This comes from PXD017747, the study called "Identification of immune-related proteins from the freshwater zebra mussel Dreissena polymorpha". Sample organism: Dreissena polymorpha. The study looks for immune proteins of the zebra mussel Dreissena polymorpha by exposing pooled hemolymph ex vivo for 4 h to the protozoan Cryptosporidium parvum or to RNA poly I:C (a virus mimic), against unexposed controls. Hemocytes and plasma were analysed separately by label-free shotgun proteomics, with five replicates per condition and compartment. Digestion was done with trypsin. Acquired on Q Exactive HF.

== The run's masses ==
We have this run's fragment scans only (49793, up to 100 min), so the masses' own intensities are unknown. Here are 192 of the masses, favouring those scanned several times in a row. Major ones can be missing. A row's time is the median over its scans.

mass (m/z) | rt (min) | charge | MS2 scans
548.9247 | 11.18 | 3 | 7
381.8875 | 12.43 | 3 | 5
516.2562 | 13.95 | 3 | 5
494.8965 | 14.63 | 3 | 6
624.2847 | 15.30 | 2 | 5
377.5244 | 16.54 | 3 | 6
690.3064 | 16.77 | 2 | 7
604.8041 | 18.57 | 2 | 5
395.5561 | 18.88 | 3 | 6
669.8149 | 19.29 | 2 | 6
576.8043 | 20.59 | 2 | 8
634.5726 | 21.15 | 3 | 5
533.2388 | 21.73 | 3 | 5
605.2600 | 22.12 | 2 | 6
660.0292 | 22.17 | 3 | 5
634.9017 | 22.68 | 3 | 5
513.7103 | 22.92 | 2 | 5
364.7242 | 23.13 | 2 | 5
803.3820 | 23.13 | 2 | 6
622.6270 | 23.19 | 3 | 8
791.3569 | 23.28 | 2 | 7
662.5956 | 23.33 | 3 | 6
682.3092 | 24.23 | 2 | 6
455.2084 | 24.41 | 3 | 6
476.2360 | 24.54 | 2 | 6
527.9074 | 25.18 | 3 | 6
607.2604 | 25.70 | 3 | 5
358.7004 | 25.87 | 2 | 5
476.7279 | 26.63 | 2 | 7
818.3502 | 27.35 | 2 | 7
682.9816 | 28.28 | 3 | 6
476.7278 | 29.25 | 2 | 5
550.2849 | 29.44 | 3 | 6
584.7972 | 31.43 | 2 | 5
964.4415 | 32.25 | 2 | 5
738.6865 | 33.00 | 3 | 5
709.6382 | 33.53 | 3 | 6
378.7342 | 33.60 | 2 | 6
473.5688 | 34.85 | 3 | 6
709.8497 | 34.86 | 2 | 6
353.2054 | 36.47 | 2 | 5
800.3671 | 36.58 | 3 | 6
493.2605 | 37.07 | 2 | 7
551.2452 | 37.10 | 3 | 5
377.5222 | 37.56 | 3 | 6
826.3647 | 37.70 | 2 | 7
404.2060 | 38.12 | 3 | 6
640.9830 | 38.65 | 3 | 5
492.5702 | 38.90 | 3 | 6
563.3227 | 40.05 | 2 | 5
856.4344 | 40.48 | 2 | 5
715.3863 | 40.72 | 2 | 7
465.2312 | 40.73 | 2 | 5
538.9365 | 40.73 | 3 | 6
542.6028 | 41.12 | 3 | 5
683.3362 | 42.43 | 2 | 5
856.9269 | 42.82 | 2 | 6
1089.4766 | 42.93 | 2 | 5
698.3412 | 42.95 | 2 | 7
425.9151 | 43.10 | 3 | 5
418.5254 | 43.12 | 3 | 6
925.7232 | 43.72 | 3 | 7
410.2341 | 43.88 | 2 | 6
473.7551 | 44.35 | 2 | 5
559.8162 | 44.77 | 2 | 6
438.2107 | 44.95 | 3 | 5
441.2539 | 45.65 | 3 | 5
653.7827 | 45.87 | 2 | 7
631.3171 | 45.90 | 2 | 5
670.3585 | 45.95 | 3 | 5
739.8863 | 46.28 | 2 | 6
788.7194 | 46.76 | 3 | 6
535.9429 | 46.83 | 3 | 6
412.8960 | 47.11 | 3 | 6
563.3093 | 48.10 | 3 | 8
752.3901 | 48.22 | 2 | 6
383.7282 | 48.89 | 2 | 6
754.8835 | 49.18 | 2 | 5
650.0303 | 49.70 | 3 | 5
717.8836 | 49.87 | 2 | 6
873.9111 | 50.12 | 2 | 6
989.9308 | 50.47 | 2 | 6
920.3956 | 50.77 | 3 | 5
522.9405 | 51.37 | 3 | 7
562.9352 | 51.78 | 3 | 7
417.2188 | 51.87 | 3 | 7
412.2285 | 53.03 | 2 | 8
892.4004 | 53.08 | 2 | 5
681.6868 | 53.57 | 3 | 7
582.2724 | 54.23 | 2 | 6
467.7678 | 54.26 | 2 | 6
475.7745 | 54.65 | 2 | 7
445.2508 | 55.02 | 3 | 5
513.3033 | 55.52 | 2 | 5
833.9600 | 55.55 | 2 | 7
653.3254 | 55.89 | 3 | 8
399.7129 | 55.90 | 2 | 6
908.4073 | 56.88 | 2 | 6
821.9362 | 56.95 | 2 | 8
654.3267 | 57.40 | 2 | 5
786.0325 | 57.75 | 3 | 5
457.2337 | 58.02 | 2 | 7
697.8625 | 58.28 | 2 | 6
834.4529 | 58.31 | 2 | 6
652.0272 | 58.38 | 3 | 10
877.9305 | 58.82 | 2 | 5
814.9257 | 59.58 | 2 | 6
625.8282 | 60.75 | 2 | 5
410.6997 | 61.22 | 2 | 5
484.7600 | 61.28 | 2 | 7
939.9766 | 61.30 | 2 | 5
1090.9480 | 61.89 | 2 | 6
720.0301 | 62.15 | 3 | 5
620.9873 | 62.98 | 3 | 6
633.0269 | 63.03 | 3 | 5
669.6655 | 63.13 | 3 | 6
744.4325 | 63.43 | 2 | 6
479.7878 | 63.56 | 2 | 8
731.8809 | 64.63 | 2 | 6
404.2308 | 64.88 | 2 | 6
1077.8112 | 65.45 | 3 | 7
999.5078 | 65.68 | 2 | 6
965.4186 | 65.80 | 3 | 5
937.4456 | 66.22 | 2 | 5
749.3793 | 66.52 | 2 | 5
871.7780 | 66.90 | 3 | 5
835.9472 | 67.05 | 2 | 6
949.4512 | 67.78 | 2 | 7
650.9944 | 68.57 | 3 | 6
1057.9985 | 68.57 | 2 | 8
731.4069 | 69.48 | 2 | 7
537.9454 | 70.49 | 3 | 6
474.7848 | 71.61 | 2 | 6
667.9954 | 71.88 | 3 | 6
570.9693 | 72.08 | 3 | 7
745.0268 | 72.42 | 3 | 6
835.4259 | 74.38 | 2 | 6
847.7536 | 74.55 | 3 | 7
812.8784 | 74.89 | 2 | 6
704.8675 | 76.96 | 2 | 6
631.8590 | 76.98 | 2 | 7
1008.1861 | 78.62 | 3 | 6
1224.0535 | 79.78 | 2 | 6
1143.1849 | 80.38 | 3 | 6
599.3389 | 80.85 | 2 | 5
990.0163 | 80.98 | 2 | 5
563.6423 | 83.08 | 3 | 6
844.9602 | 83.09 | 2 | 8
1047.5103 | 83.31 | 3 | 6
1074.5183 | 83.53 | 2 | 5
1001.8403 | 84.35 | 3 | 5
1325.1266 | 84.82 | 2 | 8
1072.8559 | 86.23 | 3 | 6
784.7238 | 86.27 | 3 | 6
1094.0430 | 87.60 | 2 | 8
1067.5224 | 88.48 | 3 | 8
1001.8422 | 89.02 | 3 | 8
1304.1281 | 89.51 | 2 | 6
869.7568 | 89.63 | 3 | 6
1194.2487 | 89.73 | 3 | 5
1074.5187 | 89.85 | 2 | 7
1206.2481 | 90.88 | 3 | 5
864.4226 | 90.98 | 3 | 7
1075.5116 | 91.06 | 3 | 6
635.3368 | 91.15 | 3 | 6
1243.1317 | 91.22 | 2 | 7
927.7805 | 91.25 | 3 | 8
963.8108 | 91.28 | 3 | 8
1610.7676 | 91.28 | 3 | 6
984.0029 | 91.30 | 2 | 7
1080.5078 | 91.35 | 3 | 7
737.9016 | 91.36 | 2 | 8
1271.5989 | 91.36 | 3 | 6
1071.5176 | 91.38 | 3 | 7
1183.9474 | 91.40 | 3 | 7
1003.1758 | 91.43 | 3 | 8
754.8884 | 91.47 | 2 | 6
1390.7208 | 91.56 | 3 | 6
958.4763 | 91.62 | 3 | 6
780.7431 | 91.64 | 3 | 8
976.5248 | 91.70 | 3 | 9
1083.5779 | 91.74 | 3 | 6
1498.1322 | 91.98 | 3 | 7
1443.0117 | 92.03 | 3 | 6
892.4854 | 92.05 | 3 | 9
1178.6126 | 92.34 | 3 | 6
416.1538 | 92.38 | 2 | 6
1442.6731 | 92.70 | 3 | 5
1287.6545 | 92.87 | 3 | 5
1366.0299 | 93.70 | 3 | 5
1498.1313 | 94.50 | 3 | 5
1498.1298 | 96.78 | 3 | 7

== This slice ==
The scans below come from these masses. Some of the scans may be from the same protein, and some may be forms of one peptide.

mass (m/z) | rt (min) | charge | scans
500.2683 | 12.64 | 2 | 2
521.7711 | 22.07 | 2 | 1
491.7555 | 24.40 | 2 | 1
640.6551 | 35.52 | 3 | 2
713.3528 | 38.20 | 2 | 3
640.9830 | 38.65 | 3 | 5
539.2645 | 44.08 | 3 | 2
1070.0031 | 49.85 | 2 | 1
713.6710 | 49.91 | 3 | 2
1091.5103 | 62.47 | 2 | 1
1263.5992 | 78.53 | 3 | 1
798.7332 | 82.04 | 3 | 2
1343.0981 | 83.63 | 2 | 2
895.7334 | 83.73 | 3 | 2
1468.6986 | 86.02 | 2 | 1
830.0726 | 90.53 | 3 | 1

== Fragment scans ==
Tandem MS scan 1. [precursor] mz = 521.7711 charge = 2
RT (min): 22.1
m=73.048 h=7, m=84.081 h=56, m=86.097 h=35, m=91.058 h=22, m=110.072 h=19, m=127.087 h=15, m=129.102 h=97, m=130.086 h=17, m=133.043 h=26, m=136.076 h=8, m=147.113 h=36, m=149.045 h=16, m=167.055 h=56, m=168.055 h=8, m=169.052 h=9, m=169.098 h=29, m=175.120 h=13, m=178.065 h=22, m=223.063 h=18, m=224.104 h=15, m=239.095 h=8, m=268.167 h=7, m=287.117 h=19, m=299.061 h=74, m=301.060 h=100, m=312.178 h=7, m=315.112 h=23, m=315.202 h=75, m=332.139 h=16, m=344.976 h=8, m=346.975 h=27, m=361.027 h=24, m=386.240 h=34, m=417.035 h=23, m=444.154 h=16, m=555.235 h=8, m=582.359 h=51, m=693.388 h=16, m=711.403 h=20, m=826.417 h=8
What it could be:
1. C[Carbamidomethyl]K[Carbamyl]EPVAPAK [very likely]
Explained peaks: imm K-NH3 at 84.08, y1-H2O at 129.10, y1-NH3 at 130.09, a1 at 133.04, y1 at 147.11, PVA internal at 268.17, b2-NH3 at 315.11, y3 at 315.20, b2 at 332.14, y4 at 386.24, b3-NH3 at 444.15, y6 at 582.36, y7-H2O at 693.39, y7 at 711.40

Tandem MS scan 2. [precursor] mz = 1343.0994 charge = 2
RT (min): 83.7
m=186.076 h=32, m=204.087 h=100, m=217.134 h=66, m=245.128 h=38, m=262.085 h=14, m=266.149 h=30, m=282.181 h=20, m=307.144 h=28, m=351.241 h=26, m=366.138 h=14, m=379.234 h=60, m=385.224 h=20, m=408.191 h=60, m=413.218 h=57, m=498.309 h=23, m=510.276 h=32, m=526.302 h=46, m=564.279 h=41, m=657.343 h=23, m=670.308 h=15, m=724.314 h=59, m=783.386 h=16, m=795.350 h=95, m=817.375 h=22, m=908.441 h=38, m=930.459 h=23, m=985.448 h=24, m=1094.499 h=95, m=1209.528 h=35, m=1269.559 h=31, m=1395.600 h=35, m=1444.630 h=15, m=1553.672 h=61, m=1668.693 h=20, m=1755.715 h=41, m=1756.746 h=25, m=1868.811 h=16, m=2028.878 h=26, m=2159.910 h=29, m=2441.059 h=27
What it could be:
1. FPPAIMC[Carbamidomethyl]LSDGTWDGEIAC[Carbamidomethyl]GVTC[Carbamidomethyl]K [near certain]
Explained peaks: a2 at 217.13, b2 at 245.13, TC[Carbamidomethyl] internal at 262.09, PPA internal at 266.15, PAI internal at 282.18, y2 at 307.14, PPAI internal at 379.23, a4 at 385.22, y3 at 408.19, b4 at 413.22, a5 at 498.31, PPAIM internal at 510.28, b5 at 526.30, y5 at 564.28, b6 at 657.34, PPAIMC[Carbamidomethyl] internal at 670.31, y6 at 724.31, y7 at 795.35, b7 at 817.38, y8 at 908.44, b8 at 930.46, y10 at 1094.50, y11 at 1209.53, y23 2+ at 1269.56, y12 at 1395.60, y14 at 1553.67, y15 at 1668.69, y16 at 1755.72, y17 at 1868.81, y19 at 2159.91, y22 at 2441.06

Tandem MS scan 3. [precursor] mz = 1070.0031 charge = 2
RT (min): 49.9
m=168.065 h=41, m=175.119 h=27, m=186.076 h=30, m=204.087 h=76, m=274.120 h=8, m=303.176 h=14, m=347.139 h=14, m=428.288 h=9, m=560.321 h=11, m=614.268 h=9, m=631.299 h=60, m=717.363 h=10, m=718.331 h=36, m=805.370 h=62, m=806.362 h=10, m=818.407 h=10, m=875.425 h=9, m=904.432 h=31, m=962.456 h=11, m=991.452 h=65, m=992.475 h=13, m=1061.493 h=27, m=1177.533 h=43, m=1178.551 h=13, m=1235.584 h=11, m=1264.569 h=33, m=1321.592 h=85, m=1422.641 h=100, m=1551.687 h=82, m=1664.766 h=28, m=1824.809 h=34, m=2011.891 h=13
What it could be:
1. KSVC[Carbamidomethyl]LETGSWSVSSPAC[Carbamidomethyl]QR [near certain]
Explained peaks: y1 at 175.12, C[Carbamidomethyl]L internal at 274.12, y2 at 303.18, SVC[Carbamidomethyl] internal at 347.14, y5-NH3 at 614.27, y5 at 631.30, b6 at 717.36, y6 at 718.33, y7 at 805.37, b7 at 818.41, b8 at 875.43, y8 at 904.43, b9 at 962.46, y9 at 991.45, precursor-NH3 2+ at 1061.49, y10 at 1177.53, b11 at 1235.58, y11 at 1264.57, y12 at 1321.59, y13 at 1422.64, y14 at 1551.69, y15 at 1664.77, y16 at 1824.81

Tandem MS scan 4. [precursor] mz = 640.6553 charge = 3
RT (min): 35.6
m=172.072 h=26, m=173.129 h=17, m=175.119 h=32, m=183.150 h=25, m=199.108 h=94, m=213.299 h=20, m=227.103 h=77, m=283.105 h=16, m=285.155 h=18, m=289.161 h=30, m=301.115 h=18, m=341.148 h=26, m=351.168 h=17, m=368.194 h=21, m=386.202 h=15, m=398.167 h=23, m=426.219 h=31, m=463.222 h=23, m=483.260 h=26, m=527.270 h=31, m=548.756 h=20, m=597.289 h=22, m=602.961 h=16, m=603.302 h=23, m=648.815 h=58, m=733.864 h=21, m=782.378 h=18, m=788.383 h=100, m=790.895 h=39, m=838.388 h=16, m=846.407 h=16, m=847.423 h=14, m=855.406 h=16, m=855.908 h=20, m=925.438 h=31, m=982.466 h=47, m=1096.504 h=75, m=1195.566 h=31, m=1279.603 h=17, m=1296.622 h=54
What it could be:
1. IPENGITVNGHFNTHNR [near certain]
Explained peaks: NG internal at 172.07, y1 at 175.12, a2 at 183.15, PE-CO internal at 199.11, PE internal at 227.10, ENG-H2O internal at 283.11, NGI internal at 285.16, y2 at 289.16, ENG internal at 301.12, PEN internal at 341.15, NGIT internal at 386.20, PENG internal at 398.17, y3 at 426.22, y7 2+ at 463.22, y4 at 527.27, y9 2+ at 548.76, y16 3+ at 602.96, y11 2+ at 648.82, y13 2+ at 733.86, y14-NH3 2+ at 782.38, y6 at 788.38, y14 2+ at 790.90, y15-H2O 2+ at 846.41, y15 2+ at 855.41, y15 2+ isotope at 855.91, y7 at 925.44, y8 at 982.47, y9 at 1096.50, y10 at 1195.57, y11-NH3 at 1279.60, y11 at 1296.62

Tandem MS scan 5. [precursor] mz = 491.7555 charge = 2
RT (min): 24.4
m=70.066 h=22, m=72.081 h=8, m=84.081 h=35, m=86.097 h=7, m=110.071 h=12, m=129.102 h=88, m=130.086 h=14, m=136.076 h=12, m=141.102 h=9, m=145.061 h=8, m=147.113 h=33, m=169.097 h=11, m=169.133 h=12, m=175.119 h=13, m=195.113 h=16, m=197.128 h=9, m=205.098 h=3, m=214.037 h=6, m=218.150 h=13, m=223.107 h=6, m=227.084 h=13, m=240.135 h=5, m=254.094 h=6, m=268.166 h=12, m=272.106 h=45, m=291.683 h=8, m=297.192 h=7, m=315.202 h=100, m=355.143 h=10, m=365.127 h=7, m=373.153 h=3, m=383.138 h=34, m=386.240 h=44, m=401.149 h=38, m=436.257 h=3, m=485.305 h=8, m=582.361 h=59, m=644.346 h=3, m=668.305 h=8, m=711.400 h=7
Compared with scan 1, this peptide measures about 60.03 Da lighter. The peaks in common include that scan's y1, y3, y4, y6 and y7. Moved by the same mass: scan 1's b2 to 272.11.
What it could be:
1. C[Pyro-carbamidomethyl]KEPVAPAK [likely]
Explained peaks: imm P at 70.07, imm V at 72.08, imm K-NH3 at 84.08, y1-H2O at 129.10, y1-NH3 at 130.09, AP-CO internal at 141.10, y1 at 147.11, AP internal at 169.10, PV-CO internal at 169.13, PV internal at 197.13, y2 at 218.15, APA internal at 240.14, b2-H2O at 254.09, PVA internal at 268.17, b2 at 272.11, y6 2+ at 291.68, y3-H2O at 297.19, y3 at 315.20, a3 at 373.15, b3-H2O at 383.14, y4 at 386.24, b3 at 401.15, PVAPA internal at 436.26, y5 at 485.31, y6 at 582.36, b6 at 668.31, y7 at 711.40

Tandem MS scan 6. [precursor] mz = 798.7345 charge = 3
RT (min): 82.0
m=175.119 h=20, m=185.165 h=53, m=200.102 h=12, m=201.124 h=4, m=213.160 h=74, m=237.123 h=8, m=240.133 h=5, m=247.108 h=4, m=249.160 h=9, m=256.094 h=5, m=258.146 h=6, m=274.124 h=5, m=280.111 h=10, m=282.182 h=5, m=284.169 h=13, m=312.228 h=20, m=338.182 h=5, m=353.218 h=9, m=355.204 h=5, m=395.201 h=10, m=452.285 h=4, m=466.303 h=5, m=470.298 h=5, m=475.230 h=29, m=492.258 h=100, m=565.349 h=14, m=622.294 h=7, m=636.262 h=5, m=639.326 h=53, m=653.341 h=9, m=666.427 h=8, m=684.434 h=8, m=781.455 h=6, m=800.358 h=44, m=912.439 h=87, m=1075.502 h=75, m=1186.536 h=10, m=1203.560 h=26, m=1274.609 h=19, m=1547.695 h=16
What it could be:
1. VLVASLTYGSEAQYLC[Carbamidomethyl]FPGYR [near certain]
Explained peaks: y1 at 175.12, a2 at 185.17, AQ internal at 200.10, SL internal at 201.12, b2 at 213.16, VAS-H2O internal at 240.13, VAS internal at 258.15, LC[Carbamidomethyl] internal at 274.12, b3 at 312.23, y2 at 338.18, y3 at 395.20, b5-H2O at 452.29, b5 at 470.30, y4-NH3 at 475.23, y4 at 492.26, y5-NH3 at 622.29, y5 at 639.33, b7-H2O at 666.43, b7 at 684.43, y7 at 912.44, y8 at 1075.50, y9-NH3 at 1186.54, y9 at 1203.56, y10 at 1274.61, y13 at 1547.70

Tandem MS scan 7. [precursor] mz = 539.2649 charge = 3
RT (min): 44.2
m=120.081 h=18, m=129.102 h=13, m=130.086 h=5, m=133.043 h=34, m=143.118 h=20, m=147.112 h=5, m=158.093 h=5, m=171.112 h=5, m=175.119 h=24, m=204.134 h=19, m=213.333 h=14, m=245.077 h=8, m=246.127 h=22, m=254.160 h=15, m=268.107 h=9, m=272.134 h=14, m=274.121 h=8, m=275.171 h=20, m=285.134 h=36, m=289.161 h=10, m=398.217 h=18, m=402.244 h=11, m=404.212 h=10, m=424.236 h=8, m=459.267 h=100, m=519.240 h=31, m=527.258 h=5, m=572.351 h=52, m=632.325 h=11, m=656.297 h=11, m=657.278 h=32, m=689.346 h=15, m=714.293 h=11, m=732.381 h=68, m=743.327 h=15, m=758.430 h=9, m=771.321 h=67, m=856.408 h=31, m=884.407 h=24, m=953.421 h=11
What it could be:
1. RPC[Carbamidomethyl]QN[Deamidated]GGIC[Carbamidomethyl]LGLNR [very likely]
Explained peaks: imm C(cam) at 133.04, GI-CO internal at 143.12, y1-NH3 at 158.09, GI internal at 171.11, y1 at 175.12, IC[Carbamidomethyl]-CO internal at 246.13, b2 at 254.16, y2-NH3 at 272.13, IC[Carbamidomethyl] internal at 274.12, y2 at 289.16, y3 at 402.24, y4 at 459.27, y5 at 572.35, b5 at 657.28, b6 at 714.29, y6 at 732.38, a7 at 743.33, b7 at 771.32, a8 at 856.41, b8 at 884.41

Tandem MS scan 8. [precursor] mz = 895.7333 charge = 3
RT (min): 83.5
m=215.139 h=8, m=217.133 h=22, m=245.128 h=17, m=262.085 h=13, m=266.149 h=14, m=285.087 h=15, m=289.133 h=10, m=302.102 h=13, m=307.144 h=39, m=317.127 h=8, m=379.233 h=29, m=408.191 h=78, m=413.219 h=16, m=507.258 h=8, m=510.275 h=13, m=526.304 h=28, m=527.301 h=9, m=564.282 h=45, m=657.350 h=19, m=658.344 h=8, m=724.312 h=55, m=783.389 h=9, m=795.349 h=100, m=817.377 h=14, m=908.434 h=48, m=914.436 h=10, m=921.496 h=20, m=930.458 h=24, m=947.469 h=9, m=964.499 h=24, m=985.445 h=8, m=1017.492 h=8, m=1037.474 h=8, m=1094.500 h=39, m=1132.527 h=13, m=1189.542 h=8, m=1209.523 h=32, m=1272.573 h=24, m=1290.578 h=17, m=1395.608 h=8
The same neutral mass as scan 2, at another charge and at about the same time. The peaks in common include scan 2's y3, y5, y6, y7, y8, y10, y11 and y12.
What it could be:
1. FPPAIMC[Carbamidomethyl]LSDGTWDGEIAC[Carbamidomethyl]GVTC[Carbamidomethyl]K [near certain]
Explained peaks: a2 at 217.13, b2 at 245.13, TC[Carbamidomethyl] internal at 262.09, PPA internal at 266.15, y2-H2O at 289.13, y2 at 307.14, C[Carbamidomethyl]GV internal at 317.13, PPAI internal at 379.23, y3 at 408.19, b4 at 413.22, y4 at 507.26, PPAIM internal at 510.28, b5 at 526.30, y5 at 564.28, b6 at 657.35, y6 at 724.31, y7 at 795.35, b7 at 817.38, y8 at 908.43, b8 at 930.46, b9 at 1017.49, y9 at 1037.47, y10 at 1094.50, b10 at 1132.53, b11 at 1189.54, y11 at 1209.52, b12-H2O at 1272.57, b12 at 1290.58, y12 at 1395.61

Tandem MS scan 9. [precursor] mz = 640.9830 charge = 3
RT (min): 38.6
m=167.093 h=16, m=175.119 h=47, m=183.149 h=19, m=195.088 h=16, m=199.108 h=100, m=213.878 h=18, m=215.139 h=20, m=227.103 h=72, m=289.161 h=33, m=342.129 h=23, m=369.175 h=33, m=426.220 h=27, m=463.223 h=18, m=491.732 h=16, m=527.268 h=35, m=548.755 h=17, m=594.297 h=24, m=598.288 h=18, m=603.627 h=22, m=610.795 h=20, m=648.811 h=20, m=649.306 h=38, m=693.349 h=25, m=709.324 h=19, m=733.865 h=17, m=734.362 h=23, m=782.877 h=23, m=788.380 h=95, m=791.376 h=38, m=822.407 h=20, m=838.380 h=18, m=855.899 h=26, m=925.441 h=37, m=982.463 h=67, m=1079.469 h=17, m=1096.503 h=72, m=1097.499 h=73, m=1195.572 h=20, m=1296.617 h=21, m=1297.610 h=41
Compared with scan 4, this peptide measures about 0.98 Da heavier. The peaks in common include scan 4's y7 2+, y8, y9, y9 2+, y10, y11, y11 2+ and y13 2+. Shifted by that mass, divided by the ion's charge: that scan's y14 2+ to 791.38, y15 2+ to 855.90.
What it could be:
1. IPEN[Deamidated]GITVNGHFNTHNR [very likely]
Explained peaks: GH-CO internal at 167.09, y1 at 175.12, a2 at 183.15, GH internal at 195.09, PE-CO internal at 199.11, IT internal at 215.14, PE internal at 227.10, y2 at 289.16, PEN[Deamidated] internal at 342.13, y3 at 426.22, y7 2+ at 463.22, y8 2+ at 491.73, y4 at 527.27, y9 2+ at 548.76, y10 2+ at 598.29, y11 2+ at 648.81, y13 2+ at 733.87, y13 2+ isotope at 734.36, y6 at 788.38, y14 2+ at 791.38, y15 2+ at 855.90, y7 at 925.44, y8 at 982.46, y9-NH3 at 1079.47, y9 at 1096.50, y9 isotope at 1097.50, y10 at 1195.57, y11 at 1296.62

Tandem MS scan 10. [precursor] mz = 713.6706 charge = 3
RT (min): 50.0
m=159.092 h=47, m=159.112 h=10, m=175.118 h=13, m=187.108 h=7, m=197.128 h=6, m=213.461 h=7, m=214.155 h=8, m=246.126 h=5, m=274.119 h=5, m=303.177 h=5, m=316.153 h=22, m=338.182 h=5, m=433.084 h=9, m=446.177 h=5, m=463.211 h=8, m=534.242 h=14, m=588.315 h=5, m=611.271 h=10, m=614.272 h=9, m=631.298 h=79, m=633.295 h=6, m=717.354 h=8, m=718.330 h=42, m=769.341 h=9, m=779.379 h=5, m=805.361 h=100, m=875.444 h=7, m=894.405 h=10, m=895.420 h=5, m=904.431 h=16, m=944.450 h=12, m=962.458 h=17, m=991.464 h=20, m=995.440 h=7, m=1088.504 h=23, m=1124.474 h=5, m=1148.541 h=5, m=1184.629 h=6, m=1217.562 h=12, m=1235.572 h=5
Same neutral mass as scan 3, in a different charge state and at about the same time. Shared peaks include scan 3's b11, y1, y2, y5, y6, y7, y8 and y9.
What it could be:
1. KSVC[Carbamidomethyl]LETGSWSVSSPAC[Carbamidomethyl]QR [near certain]
Explained peaks: imm W at 159.09, SV-CO internal at 159.11, y1 at 175.12, SV internal at 187.11, SW-CO internal at 246.13, SW internal at 274.12, y2 at 303.18, y5 2+ at 316.15, y3-NH3 at 446.18, y3 at 463.21, y4 at 534.24, b5 at 588.32, y5-NH3 at 614.27, y5 at 631.30, b6 at 717.35, y6 at 718.33, y7 at 805.36, y8 at 904.43, b9-H2O at 944.45, b9 at 962.46, y9 at 991.46, b10 at 1148.54, b11-H2O at 1217.56, b11 at 1235.57

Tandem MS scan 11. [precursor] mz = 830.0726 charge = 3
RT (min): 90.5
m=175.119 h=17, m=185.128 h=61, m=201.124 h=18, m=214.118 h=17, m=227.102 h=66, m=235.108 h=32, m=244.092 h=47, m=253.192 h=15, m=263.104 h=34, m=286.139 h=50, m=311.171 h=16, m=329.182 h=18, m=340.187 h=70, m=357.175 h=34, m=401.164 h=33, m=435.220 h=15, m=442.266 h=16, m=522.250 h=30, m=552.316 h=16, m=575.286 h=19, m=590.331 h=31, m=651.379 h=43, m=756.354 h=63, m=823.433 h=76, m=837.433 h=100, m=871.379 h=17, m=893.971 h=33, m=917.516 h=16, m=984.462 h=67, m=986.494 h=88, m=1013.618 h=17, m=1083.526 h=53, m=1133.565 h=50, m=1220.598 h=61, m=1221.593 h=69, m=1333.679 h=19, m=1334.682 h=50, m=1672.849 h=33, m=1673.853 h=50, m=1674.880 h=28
What it could be:
1. DFVNVVSISGSSYFYGDVITYR [very likely]
Explained peaks: y1 at 175.12, a2 at 235.11, b2 at 263.10, y4 at 552.32, b5 at 575.29, y5 at 651.38, y7 at 823.43, y8 at 986.49, y9 at 1133.57
Probable co-eluting peptide: LADGLDDLPEILHVLDSFSSSNK/3 at m/z 829.09, with b2 at 185.13, b4 at 357.18, y4 at 435.22, y5 at 522.25, y7 at 756.35, y8 at 871.38, y9 at 984.46, y11 at 1220.60, y12 at 1333.68, y15 at 1672.85

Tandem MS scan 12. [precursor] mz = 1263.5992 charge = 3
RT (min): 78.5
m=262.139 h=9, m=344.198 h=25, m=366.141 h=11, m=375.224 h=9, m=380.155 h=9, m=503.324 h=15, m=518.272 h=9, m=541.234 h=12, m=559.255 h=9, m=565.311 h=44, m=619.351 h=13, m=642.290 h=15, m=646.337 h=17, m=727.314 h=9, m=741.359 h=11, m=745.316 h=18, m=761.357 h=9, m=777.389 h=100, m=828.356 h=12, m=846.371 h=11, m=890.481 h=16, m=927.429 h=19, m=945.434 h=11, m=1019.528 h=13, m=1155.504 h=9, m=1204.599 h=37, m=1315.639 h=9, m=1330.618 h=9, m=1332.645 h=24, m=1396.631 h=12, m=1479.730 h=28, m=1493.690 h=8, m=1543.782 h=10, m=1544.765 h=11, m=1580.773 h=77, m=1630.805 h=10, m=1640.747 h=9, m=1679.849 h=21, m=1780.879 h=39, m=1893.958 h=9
What it could be:
1. YLDKVTYMC[Carbamidomethyl]LDAYELKGNNVLQC[Carbamidomethyl]AYDGAWQGK with an M+2 precursor [toss-up]
Explained peaks: y4 at 518.27, b5 at 619.35, y11 2+ at 642.29, y6 at 646.34, y7 at 761.36, y10 at 1155.50, y12 at 1396.63

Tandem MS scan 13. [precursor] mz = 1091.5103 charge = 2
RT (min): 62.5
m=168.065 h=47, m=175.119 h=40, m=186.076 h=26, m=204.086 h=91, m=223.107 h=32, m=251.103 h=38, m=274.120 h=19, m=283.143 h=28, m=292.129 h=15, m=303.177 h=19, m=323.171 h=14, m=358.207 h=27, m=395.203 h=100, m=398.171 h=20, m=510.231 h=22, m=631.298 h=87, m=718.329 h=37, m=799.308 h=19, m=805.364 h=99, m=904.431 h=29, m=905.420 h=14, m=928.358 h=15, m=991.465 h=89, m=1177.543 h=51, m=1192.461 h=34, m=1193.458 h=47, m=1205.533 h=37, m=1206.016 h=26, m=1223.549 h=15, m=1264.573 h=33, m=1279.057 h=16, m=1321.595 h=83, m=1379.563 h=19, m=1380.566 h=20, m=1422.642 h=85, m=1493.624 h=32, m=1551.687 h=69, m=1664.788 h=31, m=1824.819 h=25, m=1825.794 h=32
What it could be:
1. K[Carbamyl]SVC[Carbamidomethyl]LETGSWSVSSPAC[Carbamidomethyl]QR [toss-up]
2. [Carbamyl]-KSVC[Carbamidomethyl]LETGSWSVSSPAC[Carbamidomethyl]QR [toss-up]
The doubt is over which residue is modified.
Explained peaks for the first candidate: y1 at 175.12, C[Carbamidomethyl]L internal at 274.12, y2 at 303.18, b3 at 358.21, y5 at 631.30, y6 at 718.33, y7 at 805.36, y8 at 904.43, y9 at 991.47, y10 at 1177.54, y11 at 1264.57, y12 at 1321.60, y13 at 1422.64

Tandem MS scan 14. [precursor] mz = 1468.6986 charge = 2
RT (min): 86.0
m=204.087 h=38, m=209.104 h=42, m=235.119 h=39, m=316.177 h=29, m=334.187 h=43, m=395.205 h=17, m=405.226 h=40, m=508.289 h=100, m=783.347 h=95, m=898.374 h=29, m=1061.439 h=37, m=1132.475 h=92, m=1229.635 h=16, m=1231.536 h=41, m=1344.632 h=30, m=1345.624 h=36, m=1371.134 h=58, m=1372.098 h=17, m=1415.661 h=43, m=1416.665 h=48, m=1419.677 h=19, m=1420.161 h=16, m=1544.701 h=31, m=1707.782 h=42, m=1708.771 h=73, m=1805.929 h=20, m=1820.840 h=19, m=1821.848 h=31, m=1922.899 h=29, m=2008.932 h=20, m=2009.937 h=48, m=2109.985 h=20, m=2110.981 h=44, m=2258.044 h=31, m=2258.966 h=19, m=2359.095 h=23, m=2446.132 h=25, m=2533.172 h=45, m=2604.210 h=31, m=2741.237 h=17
What it could be:
1. VPHASSTFTSTLYEALVAYDC[Carbamidomethyl]DLGYR [near certain]
Explained peaks: HA internal at 209.10, PH internal at 235.12, b3-H2O at 316.18, b3 at 334.19, y3 at 395.21, b4 at 405.23, y4 at 508.29, y6 at 783.35, y7 at 898.37, y8 at 1061.44, y9 at 1132.48, b12 at 1229.64, y10 at 1231.54, y11 at 1344.63, y11 isotope at 1345.62, y12 at 1415.66, y12 isotope at 1416.67, y13 at 1544.70, y14 at 1707.78, y14 isotope at 1708.77, y15 at 1820.84, y15 isotope at 1821.85, y17 at 2008.93, y18 at 2109.99, y18 isotope at 2110.98

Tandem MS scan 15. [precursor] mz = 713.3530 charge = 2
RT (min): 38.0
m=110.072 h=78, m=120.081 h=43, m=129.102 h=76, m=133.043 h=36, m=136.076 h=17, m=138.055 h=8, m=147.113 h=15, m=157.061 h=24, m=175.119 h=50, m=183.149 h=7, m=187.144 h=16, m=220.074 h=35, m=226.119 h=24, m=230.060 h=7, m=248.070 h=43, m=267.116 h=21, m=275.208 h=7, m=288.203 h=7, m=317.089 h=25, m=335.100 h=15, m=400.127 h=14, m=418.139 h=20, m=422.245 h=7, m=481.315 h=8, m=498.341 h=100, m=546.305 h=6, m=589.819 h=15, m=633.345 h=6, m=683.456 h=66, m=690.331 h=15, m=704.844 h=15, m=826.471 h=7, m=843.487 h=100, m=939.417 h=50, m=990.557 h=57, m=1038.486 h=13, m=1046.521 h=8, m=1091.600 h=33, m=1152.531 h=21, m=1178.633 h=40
What it could be:
1. C[Carbamidomethyl]SSTFC[Carbamidomethyl]GKPLLR [near certain]
Explained peaks: imm F at 120.08, a1 at 133.04, y1 at 175.12, a2 at 220.07, b2-H2O at 230.06, b2 at 248.07, y2 at 288.20, b3-H2O at 317.09, b3 at 335.10, b4-H2O at 418.14, y7 2+ at 422.25, y4-NH3 at 481.32, y4 at 498.34, y9 2+ at 546.31, y10 2+ at 589.82, y11 2+ at 633.35, y6 at 683.46, precursor-NH3 2+ at 704.84, y7 at 843.49, y8 at 990.56, y9 at 1091.60, y10 at 1178.63

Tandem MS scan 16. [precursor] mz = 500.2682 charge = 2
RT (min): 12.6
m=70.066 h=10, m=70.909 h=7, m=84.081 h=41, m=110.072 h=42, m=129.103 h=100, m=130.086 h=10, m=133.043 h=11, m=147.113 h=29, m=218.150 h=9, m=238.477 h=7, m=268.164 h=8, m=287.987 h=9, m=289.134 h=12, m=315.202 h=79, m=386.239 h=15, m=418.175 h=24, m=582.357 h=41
Relative to scan 1, this peptide measures about 43.01 Da lighter. The peaks in common include that scan's y1, y3, y4 and y6. Moved by the same mass: that scan's b2 to 289.13.
What it could be:
1. C[Carbamidomethyl]KEPVAPAK [near certain]
Explained peaks: imm P at 70.07, imm K-NH3 at 84.08, y1-H2O at 129.10, y1-NH3 at 130.09, a1 at 133.04, y1 at 147.11, y2 at 218.15, PVA internal at 268.16, b2 at 289.13, y3 at 315.20, y4 at 386.24, b3 at 418.18, y6 at 582.36

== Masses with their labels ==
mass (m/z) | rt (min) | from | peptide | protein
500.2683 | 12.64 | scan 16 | C[Carbamidomethyl]KEPVAPAK | Sushi, von Willebrand factor type A, EGF and pentraxin domain-containing protein 1 (A0A9D3Y9T2)
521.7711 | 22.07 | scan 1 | C[Carbamidomethyl]K[Carbamyl]EPVAPAK | Sushi, von Willebrand factor type A, EGF and pentraxin domain-containing protein 1 (A0A9D3Y9T2)
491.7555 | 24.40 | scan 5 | C[Pyro-carbamidomethyl]KEPVAPAK (uncertain) | Sushi, von Willebrand factor type A, EGF and pentraxin domain-containing protein 1 (A0A9D3Y9T2), if the peptide is right
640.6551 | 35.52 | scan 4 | IPENGITVNGHFNTHNR | Sushi, von Willebrand factor type A, EGF and pentraxin domain-containing protein 1 (A0A9D3Y9T2)
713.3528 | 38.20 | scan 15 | C[Carbamidomethyl]SSTFC[Carbamidomethyl]GKPLLR | Sushi, von Willebrand factor type A, EGF and pentraxin domain-containing protein 1 (A0A9D3Y9T2)
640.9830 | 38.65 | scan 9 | IPEN[Deamidated]GITVNGHFNTHNR | Sushi, von Willebrand factor type A, EGF and pentraxin domain-containing protein 1 (A0A9D3Y9T2)
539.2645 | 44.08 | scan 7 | RPC[Carbamidomethyl]QN[Deamidated]GGIC[Carbamidomethyl]LGLNR | Sushi, von Willebrand factor type A, EGF and pentraxin domain-containing protein 1 (A0A9D3Y9T2)
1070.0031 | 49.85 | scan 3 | KSVC[Carbamidomethyl]LETGSWSVSSPAC[Carbamidomethyl]QR | Sushi, von Willebrand factor type A, EGF and pentraxin domain-containing protein 1 (A0A9D3Y9T2)
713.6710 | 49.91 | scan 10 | KSVC[Carbamidomethyl]LETGSWSVSSPAC[Carbamidomethyl]QR | Sushi, von Willebrand factor type A, EGF and pentraxin domain-containing protein 1 (A0A9D3Y9T2)
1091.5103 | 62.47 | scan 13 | K[Carbamyl]SVC[Carbamidomethyl]LETGSWSVSSPAC[Carbamidomethyl]QR (site uncertain) | Sushi, von Willebrand factor type A, EGF and pentraxin domain-containing protein 1 (A0A9D3Y9T2)
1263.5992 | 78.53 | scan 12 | YLDKVTYMC[Carbamidomethyl]LDAYELKGNNVLQC[Carbamidomethyl]AYDGAWQGK with an M+2 precursor (uncertain) | Sushi, von Willebrand factor type A, EGF and pentraxin domain-containing protein 1 (A0A9D3Y9T2), if the peptide is right
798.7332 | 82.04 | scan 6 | VLVASLTYGSEAQYLC[Carbamidomethyl]FPGYR | Sushi, von Willebrand factor type A, EGF and pentraxin domain-containing protein 1 (A0A9D3Y9T2)
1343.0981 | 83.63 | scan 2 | FPPAIMC[Carbamidomethyl]LSDGTWDGEIAC[Carbamidomethyl]GVTC[Carbamidomethyl]K | Sushi, von Willebrand factor type A, EGF and pentraxin domain-containing protein 1 (A0A9D3Y9T2)
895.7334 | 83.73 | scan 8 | FPPAIMC[Carbamidomethyl]LSDGTWDGEIAC[Carbamidomethyl]GVTC[Carbamidomethyl]K | Sushi, von Willebrand factor type A, EGF and pentraxin domain-containing protein 1 (A0A9D3Y9T2)
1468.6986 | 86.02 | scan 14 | VPHASSTFTSTLYEALVAYDC[Carbamidomethyl]DLGYR | Sushi, von Willebrand factor type A, EGF and pentraxin domain-containing protein 1 (A0A9D3Y9T2)
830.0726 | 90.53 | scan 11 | DFVNVVSISGSSYFYGDVITYR | Sushi, von Willebrand factor type A, EGF and pentraxin domain-containing protein 1 (A0A9D3Y9T2)

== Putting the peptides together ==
- Scans 1, 2, 3, 4, 6, 7, 8, 9, 10, 11, 13, 14, 15 and 16: 9 peptides of Sushi, von Willebrand factor type A, EGF and pentraxin domain-containing protein 1 (DPMN_082738, A0A9D3Y9T2). These scans cover residues 3026-3034, 3037-3057, 3268-3293, 3357-3375, 3383-3399, 3499-3532 and 3542-3579 of its 3661 residues. Scans 5 and 12 may belong here too.